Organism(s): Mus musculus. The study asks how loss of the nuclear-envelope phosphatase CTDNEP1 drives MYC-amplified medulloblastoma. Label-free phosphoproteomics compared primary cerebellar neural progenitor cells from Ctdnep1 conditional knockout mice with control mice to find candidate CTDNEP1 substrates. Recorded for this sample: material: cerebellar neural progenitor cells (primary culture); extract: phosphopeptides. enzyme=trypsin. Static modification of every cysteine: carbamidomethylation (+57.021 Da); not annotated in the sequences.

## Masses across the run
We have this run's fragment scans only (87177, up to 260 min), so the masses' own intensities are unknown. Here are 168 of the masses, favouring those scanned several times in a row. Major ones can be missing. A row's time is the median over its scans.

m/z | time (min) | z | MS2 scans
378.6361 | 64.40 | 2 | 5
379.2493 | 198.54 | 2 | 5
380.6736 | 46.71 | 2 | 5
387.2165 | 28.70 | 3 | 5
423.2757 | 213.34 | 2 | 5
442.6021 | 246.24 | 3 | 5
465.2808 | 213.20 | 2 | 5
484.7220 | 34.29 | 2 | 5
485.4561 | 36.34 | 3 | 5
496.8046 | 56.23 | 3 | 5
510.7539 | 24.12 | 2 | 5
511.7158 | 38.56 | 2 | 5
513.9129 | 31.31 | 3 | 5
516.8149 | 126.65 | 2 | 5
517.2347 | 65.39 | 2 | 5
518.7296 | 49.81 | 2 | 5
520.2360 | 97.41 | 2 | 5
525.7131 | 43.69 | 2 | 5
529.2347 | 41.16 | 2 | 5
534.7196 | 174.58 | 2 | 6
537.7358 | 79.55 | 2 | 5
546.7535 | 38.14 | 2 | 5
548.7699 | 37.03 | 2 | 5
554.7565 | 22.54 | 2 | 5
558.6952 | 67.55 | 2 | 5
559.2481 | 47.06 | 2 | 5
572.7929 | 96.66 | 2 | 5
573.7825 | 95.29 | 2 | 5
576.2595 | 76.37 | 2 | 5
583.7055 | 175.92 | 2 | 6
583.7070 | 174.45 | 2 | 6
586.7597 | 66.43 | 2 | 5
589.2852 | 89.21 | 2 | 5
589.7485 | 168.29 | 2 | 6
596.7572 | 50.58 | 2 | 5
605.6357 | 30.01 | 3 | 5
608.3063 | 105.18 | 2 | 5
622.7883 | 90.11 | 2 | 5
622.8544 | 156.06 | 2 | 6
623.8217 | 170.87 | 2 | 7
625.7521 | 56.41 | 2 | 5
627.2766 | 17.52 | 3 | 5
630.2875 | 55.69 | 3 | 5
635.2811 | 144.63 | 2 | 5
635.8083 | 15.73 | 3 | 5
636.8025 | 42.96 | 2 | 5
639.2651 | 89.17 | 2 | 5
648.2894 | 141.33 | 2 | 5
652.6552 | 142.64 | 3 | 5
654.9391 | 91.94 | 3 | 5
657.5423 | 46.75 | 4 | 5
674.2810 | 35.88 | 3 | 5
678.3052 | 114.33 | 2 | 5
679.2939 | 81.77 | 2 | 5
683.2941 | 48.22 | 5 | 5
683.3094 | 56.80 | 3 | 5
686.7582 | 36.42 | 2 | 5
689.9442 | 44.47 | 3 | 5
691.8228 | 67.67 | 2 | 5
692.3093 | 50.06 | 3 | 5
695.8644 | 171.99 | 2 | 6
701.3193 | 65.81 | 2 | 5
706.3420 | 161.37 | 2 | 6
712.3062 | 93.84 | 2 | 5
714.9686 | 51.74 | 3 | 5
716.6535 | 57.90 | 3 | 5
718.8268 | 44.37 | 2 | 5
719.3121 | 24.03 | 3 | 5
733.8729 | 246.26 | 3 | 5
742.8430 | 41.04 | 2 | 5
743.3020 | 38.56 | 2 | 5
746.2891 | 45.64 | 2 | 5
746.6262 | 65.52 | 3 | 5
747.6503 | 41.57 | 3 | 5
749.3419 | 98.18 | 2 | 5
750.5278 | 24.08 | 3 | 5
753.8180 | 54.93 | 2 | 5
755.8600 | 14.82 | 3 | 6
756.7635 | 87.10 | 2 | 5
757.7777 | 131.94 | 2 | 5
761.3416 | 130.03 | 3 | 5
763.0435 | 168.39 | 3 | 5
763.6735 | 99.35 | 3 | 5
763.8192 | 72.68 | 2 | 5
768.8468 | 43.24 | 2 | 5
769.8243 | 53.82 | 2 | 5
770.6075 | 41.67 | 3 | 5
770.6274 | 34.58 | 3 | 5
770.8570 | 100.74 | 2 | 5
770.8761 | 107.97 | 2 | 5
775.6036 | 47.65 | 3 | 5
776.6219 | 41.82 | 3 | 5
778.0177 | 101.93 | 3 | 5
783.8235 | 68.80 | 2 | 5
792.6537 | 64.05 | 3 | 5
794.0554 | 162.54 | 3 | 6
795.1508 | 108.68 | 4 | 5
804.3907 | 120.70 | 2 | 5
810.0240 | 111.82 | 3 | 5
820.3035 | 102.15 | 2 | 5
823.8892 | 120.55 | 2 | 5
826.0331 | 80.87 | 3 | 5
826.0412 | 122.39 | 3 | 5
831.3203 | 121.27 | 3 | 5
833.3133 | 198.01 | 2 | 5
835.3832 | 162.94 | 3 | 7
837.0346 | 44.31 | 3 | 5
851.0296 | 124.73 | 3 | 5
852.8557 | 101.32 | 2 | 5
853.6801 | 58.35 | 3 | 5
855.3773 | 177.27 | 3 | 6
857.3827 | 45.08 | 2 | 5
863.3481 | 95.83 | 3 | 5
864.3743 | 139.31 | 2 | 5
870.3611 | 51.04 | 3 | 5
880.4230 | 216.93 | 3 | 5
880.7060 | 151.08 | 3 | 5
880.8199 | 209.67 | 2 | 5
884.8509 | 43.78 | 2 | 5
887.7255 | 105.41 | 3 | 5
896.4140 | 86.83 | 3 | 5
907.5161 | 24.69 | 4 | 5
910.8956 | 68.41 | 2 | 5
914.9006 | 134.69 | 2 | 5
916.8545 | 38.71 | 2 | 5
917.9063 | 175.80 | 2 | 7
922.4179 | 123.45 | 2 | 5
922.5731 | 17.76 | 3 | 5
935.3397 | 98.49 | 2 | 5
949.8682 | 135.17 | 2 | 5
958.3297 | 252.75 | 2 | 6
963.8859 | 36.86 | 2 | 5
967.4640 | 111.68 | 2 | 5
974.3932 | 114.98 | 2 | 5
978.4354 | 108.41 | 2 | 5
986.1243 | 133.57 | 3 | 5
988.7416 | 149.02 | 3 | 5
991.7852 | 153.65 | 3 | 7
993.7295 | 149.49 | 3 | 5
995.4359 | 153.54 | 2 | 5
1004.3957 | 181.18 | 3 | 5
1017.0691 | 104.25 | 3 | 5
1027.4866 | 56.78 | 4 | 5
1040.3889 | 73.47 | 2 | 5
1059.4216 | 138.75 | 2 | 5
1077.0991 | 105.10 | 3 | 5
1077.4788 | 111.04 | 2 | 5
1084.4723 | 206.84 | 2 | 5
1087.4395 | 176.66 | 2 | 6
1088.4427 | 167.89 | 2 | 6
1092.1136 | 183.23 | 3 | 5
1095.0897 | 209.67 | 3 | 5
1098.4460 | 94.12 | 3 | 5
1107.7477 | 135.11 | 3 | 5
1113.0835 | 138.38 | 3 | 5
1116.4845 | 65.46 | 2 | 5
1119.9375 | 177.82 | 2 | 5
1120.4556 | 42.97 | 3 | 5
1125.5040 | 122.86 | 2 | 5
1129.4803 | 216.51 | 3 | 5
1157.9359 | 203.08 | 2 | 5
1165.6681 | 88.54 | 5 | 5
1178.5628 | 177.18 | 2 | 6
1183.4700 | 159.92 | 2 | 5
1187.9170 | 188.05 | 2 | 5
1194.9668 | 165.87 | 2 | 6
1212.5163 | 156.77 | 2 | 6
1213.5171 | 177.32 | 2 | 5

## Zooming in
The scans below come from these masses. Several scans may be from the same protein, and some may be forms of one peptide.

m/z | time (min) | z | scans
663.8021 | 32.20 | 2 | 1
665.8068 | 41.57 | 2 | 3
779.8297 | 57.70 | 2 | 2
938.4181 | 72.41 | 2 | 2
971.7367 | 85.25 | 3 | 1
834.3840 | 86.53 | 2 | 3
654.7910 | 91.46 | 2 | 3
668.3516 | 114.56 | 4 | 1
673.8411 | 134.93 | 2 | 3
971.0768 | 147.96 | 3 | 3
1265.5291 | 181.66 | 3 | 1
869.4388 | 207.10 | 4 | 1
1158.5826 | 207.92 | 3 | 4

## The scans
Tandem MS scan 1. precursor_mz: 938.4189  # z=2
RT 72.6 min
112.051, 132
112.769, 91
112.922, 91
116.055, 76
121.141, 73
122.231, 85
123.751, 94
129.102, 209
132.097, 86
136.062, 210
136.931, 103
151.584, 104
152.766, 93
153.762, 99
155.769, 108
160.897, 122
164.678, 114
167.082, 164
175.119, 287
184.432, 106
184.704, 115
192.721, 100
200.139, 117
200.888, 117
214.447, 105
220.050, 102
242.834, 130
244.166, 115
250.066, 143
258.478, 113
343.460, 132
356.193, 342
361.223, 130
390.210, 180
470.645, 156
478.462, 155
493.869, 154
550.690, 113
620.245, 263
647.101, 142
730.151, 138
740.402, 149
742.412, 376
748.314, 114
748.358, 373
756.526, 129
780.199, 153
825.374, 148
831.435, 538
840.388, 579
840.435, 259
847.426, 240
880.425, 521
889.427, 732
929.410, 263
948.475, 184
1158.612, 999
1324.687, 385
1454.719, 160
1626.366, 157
Putative peptide: KASS[Phospho]PS[Phospho]PLTVGTAESQR (prob. 90%); alternatively KAS[Phospho]SPS[Phospho]PLTVGTAESQR (prob. 5%)
Source protein: mRNA-decapping enzyme 1A (Dcp1a, Q91YD3)
Identified fragments, assuming the first:
175.119: y1
200.139: b2
356.193: b4-H3PO4
390.210: y3
620.245: b6-H3PO4
748.358: y7
825.374: y16-H3PO4++
847.426: y8
889.427: precursor-H3PO4++
929.410: precursor-H2O++
948.475: y9
1158.612: y11
1324.687: y13-H3PO4

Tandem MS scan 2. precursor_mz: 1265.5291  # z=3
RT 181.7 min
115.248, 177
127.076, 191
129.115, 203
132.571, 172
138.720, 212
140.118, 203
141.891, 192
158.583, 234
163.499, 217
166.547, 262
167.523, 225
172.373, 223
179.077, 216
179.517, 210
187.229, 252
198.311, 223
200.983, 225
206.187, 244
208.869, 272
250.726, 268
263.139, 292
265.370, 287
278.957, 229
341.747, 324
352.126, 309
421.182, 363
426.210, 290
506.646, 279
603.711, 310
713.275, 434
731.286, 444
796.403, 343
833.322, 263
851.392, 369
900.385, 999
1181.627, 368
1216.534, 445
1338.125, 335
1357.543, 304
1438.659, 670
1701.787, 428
Putative peptide: unknown

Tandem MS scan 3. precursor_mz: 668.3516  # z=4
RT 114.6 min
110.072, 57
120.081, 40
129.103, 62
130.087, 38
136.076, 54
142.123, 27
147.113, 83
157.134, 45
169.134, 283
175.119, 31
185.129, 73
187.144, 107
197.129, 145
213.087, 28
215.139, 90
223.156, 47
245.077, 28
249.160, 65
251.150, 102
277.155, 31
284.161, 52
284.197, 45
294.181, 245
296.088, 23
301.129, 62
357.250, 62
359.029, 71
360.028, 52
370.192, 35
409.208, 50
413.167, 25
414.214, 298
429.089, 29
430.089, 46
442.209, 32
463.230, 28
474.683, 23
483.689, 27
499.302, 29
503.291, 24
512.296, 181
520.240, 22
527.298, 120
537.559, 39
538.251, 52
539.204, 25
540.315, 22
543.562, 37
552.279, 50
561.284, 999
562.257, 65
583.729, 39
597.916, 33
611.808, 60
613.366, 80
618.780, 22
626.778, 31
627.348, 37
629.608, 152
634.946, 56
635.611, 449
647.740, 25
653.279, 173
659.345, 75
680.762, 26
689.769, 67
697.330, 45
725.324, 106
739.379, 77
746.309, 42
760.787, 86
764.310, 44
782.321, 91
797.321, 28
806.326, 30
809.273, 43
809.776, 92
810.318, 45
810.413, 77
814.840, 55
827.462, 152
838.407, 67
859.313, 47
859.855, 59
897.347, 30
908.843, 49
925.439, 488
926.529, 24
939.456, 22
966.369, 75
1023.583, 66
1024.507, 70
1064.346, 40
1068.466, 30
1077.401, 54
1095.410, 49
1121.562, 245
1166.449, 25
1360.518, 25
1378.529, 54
Putative peptide: HYLDPLWHQLGAKTKS[Phospho]LVQDLK (prob. 55%); alternatively HYLDPLWHQLGAKT[Phospho]KSLVQDLK (prob. 35%)
Source protein: DNA repair endonuclease XPF (Ercc4, Q9QZD4)
Identified fragments, assuming the first:
110.072: imm. H
129.103: y1-H2O
130.087: y1-NH3
136.076: imm. Y
147.113: y1
301.129: b2
370.192: b6++
414.214: b3
463.230: b7++
739.379: b6

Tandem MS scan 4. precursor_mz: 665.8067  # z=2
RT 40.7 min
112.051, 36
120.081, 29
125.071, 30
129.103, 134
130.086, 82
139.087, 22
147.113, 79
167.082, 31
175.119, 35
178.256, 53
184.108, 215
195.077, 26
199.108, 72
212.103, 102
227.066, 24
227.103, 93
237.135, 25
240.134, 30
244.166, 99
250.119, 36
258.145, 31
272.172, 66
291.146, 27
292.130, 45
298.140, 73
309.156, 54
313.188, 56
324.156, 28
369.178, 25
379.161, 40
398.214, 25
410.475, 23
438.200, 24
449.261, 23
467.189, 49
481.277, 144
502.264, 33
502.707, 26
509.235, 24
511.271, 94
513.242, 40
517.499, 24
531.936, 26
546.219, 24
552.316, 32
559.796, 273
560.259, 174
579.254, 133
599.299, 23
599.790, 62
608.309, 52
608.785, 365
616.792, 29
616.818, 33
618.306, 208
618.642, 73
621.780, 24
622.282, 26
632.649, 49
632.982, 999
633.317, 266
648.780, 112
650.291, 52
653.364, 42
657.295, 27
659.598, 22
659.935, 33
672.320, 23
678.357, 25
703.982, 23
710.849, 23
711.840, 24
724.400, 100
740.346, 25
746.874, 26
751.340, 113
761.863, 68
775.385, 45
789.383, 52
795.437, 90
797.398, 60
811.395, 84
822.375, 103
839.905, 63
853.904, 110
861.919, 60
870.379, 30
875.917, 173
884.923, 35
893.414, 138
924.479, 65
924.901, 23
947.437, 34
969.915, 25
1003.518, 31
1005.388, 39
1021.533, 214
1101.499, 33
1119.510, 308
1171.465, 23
Putative peptide: NPPEAATAPAS[Phospho]PK (prob. 99%)
Source protein: Neural cell adhesion molecule 1 (Ncam1, P13595)
Identified fragments:
129.103: y1-H2O
130.086: y1-NH3
147.113: y1
184.108: a2
195.077: b2-NH3
199.108: int. PE-CO
212.103: b2
227.103: int. PE
240.134: int. APA
244.166: y2
291.146: b3-H2O
292.130: b3-NH3
298.140: int. PEA
309.156: b3
313.188: y3-H3PO4
324.156: int. PPE
369.178: int. PEAA
438.200: b4
481.277: y5-H3PO4
509.235: b5
511.271: y11-H3PO4++
552.316: y6-H3PO4
559.796: y12-H3PO4++
560.259: y11++
579.254: y5
608.785: y12++
616.818: precursor-H3PO4++
650.291: y6
653.364: y7-H3PO4
657.295: precursor-NH3++
724.400: y8-H3PO4
751.340: y7
795.437: y9-H3PO4
822.375: y8
893.414: y9
924.479: y10-H3PO4
1021.533: y11-H3PO4
1101.499: y11-H2O
1119.510: y11

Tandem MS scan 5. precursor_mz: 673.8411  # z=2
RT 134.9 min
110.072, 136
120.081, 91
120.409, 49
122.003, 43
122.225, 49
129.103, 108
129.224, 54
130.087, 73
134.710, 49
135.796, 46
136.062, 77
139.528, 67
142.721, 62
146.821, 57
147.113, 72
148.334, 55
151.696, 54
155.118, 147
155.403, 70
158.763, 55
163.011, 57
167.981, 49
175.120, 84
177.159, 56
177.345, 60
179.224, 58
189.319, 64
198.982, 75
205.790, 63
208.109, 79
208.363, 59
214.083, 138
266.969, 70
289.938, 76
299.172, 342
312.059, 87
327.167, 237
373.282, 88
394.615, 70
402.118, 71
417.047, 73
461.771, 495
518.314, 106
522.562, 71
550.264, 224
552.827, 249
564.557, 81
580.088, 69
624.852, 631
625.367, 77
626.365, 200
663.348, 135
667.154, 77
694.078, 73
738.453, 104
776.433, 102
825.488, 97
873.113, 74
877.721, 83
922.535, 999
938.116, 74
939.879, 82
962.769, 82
Putative peptide: SGS[Phospho]LPSLHDIIK (prob. 95%)
Source protein: SUN domain-containing ossification factor (Suco, Q8C341)
Identified fragments:
110.072: imm. H
129.103: y1-H2O
130.087: y1-NH3
147.113: y1
214.083: b3-H3PO4
312.059: b3
327.167: b4-H3PO4
373.282: y3
461.771: y8++
518.314: y9++
550.264: int. PSLHD
552.827: y10-H3PO4++
624.852: precursor-H3PO4++
625.367: y5
663.348: int. PSLHDI
738.453: y6
825.488: y7
922.535: y8

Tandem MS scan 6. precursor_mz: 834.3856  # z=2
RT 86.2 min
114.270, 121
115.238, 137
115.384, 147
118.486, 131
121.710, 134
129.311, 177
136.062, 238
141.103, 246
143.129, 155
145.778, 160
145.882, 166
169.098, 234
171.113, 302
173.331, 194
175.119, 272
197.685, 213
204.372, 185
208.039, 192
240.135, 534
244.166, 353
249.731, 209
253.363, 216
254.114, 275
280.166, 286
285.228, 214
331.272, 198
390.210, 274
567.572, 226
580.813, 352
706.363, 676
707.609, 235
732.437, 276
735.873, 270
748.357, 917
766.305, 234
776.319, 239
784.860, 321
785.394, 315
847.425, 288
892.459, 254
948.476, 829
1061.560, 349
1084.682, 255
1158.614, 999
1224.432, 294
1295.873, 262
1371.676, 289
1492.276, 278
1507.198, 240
Against scan 1, the neutral mass is about 208.07 Da lighter. Recurring here: scan 1's y1, y3, y7, y8, y9 and y11.
Putative peptide: ASSPS[Phospho]PLTVGTAESQR (prob. 65%); alternatively ASS[Phospho]PSPLTVGTAESQR (prob. 30%)
Source protein: mRNA-decapping enzyme 1A (Dcp1a, Q91YD3)
Identified fragments, assuming the first:
175.119: y1
390.210: y3
706.363: y14-H3PO4++
748.357: y7
785.394: precursor-H3PO4++
847.425: y8
948.476: y9
1061.560: y10
1158.614: y11

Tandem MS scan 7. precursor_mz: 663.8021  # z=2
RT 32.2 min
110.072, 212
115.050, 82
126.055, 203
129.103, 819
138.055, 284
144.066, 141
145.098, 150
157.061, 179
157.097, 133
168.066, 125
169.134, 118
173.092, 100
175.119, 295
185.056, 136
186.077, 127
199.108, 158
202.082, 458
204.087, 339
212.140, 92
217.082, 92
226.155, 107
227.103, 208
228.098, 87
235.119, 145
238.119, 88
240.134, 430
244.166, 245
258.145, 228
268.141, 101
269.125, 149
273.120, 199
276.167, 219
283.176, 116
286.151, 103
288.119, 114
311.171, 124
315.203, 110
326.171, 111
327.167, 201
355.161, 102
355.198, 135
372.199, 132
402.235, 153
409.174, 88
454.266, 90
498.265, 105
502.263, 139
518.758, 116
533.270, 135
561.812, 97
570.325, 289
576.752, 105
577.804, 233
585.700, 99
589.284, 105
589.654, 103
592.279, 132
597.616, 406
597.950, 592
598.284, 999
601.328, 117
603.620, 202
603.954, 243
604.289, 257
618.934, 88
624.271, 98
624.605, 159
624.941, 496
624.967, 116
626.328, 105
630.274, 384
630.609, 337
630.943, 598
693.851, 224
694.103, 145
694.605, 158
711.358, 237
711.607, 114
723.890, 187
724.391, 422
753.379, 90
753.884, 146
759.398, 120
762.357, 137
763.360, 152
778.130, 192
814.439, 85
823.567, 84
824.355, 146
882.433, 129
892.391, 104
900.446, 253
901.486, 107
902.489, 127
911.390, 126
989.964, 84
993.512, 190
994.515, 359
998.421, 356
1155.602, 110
Putative peptide: GVTASSSS[Phospho]PASAPK (prob. 60%); alternatively GVTASSS[Phospho]SPASAPK (prob. 35%)
Source protein: Neural cell adhesion molecule 1 (Ncam1, P13595)
Identified fragments, assuming the first:
129.103: a2
157.097: b2
226.155: y2-H2O
240.134: b3-H2O
244.166: y2
258.145: b3
311.171: b4-H2O
315.203: y3
402.235: y4
570.325: y6
576.752: y12-H2O++
824.355: y8
900.446: y10-H3PO4
911.390: y9
998.421: y10

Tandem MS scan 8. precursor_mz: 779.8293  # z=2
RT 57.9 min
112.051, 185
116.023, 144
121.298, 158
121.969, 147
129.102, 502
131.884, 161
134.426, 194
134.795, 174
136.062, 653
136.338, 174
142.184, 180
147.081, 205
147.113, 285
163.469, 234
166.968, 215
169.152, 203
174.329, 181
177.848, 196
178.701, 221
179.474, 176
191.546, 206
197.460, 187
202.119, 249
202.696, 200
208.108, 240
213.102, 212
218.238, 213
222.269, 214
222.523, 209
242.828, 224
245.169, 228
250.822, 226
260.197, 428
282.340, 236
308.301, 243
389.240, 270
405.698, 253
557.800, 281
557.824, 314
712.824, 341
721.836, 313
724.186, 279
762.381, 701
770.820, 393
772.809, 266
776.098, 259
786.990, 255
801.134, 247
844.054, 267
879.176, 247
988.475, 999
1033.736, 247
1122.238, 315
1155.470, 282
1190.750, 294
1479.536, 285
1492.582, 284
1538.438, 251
Putative peptide: QTSSS[Phospho]PEGCGVEIK (prob. 70%); alternatively QTSS[Phospho]SPEGCGVEIK (prob. 10%); alternatively QT[Phospho]SSSPEGCGVEIK (prob. 5%)
Source protein: DNA repair endonuclease XPF (Ercc4, Q9QZD4)
Identified fragments, assuming the first:
129.102: y1-H2O
147.113: y1
202.119: a2
260.197: y2
389.240: y3
762.381: y7
770.820: precursor-H2O++
988.475: y9
1155.470: y10

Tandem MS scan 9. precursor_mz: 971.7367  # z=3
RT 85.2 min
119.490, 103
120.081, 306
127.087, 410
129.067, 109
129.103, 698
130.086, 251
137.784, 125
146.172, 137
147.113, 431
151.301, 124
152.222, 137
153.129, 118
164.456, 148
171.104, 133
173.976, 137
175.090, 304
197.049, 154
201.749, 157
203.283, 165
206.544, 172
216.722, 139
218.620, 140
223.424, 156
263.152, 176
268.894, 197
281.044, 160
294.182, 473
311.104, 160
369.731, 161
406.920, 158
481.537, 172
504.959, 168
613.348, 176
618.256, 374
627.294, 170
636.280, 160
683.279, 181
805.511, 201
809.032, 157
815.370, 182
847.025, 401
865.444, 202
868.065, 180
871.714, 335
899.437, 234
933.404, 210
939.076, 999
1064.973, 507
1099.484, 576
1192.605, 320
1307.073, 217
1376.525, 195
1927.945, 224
Putative peptide: AMGDDKS[Phospho]FDDEESVDGNRPSSAASAFK (prob. 75%); alternatively AMGDDKSFDDEES[Phospho]VDGNRPSSAASAFK (prob. 15%)
Source protein: Isoform 3 of CLIP-associating protein 2 (Clasp2, Q8BRT1-6)
Identified fragments, assuming the first:
120.081: imm. F
129.103: y1-H2O
130.086: y1-NH3
147.113: y1
175.090: a2
294.182: y2
618.256: b6
865.444: y9
939.076: precursor-H3PO4+++
1064.973: y20++
1099.484: y21-H3PO4++
1192.605: y12
1307.073: y25-H3PO4++

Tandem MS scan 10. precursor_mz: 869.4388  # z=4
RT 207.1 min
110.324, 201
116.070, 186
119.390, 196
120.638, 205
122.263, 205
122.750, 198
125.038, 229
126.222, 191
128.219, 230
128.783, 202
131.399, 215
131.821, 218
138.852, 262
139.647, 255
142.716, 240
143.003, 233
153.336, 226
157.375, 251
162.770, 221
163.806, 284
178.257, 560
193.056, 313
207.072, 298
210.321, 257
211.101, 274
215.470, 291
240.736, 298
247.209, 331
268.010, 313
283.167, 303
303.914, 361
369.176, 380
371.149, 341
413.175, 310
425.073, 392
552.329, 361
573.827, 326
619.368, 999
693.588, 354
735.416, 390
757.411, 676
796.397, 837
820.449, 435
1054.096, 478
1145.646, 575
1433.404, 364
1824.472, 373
Putative peptide: HPPSYTLPLS[Phospho]PVLS[Phospho]PTLPAEAPTTQVPHLPR isolated at M+1 (prob. 50%); alternatively HPPSYTLPLS[Phospho]PVLSPT[Phospho]LPAEAPTTQVPHLPR isolated at M+1 (prob. 5%)
Source protein: mRNA-decapping enzyme 1A (Dcp1a, Q91YD3), if the peptide is right
Identified fragments, assuming the first:
619.368: y5
757.411: y14++
796.397: b7
1145.646: y10

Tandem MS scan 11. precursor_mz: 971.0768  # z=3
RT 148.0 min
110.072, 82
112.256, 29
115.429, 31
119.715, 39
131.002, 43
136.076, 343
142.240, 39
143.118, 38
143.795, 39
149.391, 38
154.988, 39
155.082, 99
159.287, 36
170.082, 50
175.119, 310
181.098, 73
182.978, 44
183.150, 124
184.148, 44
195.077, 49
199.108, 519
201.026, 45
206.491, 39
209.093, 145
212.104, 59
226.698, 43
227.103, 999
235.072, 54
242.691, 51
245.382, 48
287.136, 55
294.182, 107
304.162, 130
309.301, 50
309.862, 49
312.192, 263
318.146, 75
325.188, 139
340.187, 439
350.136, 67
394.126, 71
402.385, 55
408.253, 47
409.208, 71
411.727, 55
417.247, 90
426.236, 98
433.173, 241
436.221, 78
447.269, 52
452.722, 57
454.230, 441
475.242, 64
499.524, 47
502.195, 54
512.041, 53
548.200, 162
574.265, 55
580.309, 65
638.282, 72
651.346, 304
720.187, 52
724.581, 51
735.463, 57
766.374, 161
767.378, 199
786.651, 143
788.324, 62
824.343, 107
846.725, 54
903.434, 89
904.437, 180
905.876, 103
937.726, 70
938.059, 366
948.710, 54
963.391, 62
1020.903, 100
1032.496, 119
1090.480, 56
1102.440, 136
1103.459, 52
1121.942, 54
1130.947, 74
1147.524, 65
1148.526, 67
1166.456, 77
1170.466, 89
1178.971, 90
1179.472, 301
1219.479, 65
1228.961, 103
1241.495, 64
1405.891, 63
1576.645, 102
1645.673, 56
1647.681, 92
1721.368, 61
Putative peptide: unidentified

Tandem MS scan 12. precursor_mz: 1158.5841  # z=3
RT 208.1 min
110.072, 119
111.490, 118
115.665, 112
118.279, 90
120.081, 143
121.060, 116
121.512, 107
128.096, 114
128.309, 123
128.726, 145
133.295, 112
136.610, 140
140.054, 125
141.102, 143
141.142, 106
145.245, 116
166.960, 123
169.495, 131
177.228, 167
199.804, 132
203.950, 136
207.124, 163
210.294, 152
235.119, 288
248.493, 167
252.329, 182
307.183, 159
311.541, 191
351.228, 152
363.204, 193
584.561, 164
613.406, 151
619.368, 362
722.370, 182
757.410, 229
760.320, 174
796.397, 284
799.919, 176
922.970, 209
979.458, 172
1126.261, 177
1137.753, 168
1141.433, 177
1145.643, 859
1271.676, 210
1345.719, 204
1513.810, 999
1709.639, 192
Putative peptide: HPPSYTLPLS[Phospho]PVLS[Phospho]PTLPAEAPTTQVPHLPR (prob. 50%)
Source protein: mRNA-decapping enzyme 1A (Dcp1a, Q91YD3), if the peptide is right
Identified fragments:
110.072: imm. H
207.124: a2
235.119: b2
619.368: y5
757.410: y14++
796.397: b7
1145.643: y10
1271.676: b12-H3PO4
1345.719: y12
1513.810: y14

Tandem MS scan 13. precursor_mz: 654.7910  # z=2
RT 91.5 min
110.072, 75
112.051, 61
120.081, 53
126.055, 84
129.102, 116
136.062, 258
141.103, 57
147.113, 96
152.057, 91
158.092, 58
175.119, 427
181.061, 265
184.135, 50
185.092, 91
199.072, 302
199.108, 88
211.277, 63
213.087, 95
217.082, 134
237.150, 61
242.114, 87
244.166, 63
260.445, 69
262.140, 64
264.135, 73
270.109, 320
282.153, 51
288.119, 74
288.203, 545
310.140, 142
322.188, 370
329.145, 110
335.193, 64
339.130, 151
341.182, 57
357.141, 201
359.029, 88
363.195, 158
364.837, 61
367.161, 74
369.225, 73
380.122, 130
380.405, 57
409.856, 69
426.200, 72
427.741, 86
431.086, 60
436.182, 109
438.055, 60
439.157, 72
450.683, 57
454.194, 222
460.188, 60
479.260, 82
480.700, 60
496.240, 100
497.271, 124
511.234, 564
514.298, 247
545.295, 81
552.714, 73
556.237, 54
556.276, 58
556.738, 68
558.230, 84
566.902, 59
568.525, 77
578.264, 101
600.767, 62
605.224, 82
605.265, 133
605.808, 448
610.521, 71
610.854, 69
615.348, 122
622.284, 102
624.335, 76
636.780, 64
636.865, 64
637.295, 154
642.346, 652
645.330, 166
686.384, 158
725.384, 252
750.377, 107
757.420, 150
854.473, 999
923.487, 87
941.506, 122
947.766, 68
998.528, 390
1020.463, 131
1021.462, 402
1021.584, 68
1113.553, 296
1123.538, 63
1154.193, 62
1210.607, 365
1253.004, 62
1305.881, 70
Putative peptide: [Acetyl]-SSAPTT[Phospho]PPSVDK (prob. 99%)
Source protein: Serine/threonine-protein phosphatase 2A 56 kDa regulatory subunit epsilon isoform (Ppp2r5e, Q61151)
Identified fragments:
129.102: y1-H2O
147.113: y1
199.072: b2-H2O
217.082: b2
262.140: y2
270.109: b3-H2O
288.119: b3
363.195: y7-H3PO4++
367.161: b4-H2O
380.122: int. PTT[Phospho]
454.194: y8-NH3++
496.240: int. PPSVD
511.234: y9++
545.295: y5
605.808: precursor-H3PO4++
624.335: y6-H2O
642.346: y6
725.384: y7-H3PO4
923.487: y9-H3PO4
1021.462: y9

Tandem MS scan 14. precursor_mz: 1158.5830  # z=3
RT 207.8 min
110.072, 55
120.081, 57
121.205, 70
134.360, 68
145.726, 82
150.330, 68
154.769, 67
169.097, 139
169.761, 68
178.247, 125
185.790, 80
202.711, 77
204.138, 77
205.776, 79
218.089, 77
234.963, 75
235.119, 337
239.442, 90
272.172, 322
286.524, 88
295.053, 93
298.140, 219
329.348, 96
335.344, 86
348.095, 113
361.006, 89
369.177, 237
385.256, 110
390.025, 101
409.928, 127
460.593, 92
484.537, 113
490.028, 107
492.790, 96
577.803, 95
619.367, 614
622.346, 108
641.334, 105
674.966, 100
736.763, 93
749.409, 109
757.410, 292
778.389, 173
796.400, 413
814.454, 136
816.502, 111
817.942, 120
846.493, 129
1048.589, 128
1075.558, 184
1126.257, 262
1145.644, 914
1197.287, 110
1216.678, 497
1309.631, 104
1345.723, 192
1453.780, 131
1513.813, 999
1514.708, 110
Putative peptide: HPPSYTLPLS[Phospho]PVLS[Phospho]PTLPAEAPTTQVPHLPR (prob. 80%); alternatively HPPSYTLPLS[Phospho]PVLSPT[Phospho]LPAEAPTTQVPHLPR (prob. 5%)
Source protein: mRNA-decapping enzyme 1A (Dcp1a, Q91YD3)
Identified fragments, assuming the first:
110.072: imm. H
169.097: int. PA
235.119: b2
272.172: y2
298.140: int. PAE
369.177: int. PAEA
385.256: y3
619.367: y5
757.410: y14++
778.389: b7-H2O
796.400: b7
846.493: y7
1048.589: y9
1075.558: b10-H3PO4
1145.644: y10
1216.678: y11
1345.723: y12
1513.813: y14

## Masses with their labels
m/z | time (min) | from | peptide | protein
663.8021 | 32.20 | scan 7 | GVTASSSS[Phospho]PASAPK (site uncertain) | Ncam1
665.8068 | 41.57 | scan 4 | NPPEAATAPAS[Phospho]PK | Ncam1
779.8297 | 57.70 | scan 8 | QTSSS[Phospho]PEGCGVEIK (site uncertain) | Ercc4
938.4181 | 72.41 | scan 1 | KASS[Phospho]PS[Phospho]PLTVGTAESQR (site uncertain) | Dcp1a
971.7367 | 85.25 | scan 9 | AMGDDKS[Phospho]FDDEESVDGNRPSSAASAFK (site uncertain) | Clasp2
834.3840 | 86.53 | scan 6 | ASSPS[Phospho]PLTVGTAESQR (site uncertain) | Dcp1a
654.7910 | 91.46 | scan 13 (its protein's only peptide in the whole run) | [Acetyl]-SSAPTT[Phospho]PPSVDK | Ppp2r5e (rests on one peptide)
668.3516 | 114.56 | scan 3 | HYLDPLWHQLGAKTKS[Phospho]LVQDLK (site uncertain) | Ercc4
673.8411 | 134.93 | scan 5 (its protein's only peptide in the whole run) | SGS[Phospho]LPSLHDIIK | Suco (rests on one peptide)
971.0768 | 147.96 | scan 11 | unassigned | -
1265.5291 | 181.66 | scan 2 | unassigned | -
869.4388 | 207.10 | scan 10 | HPPSYTLPLS[Phospho]PVLS[Phospho]PTLPAEAPTTQVPHLPR isolated at M+1 (only a guess) | Dcp1a, if the peptide is right
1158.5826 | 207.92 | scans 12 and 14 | HPPSYTLPLS[Phospho]PVLS[Phospho]PTLPAEAPTTQVPHLPR (site uncertain) | Dcp1a

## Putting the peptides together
- Scans 1, 6 and 14: 3 peptides of mRNA-decapping enzyme 1A (Dcp1a, Q91YD3). These scans cover residues 326-356 and 540-556 of its 602 residues. Scans 10 and 12 may belong here too.
- Scans 3 and 8: 2 peptides of DNA repair endonuclease XPF (Ercc4, Q9QZD4). These scans cover residues 268-289 and 518-531 of its 917 residues.
- Scans 4 and 7: 2 peptides of Neural cell adhesion molecule 1 (Ncam1, P13595). These scans cover residues 880-893 and 995-1007 of its 1115 residues.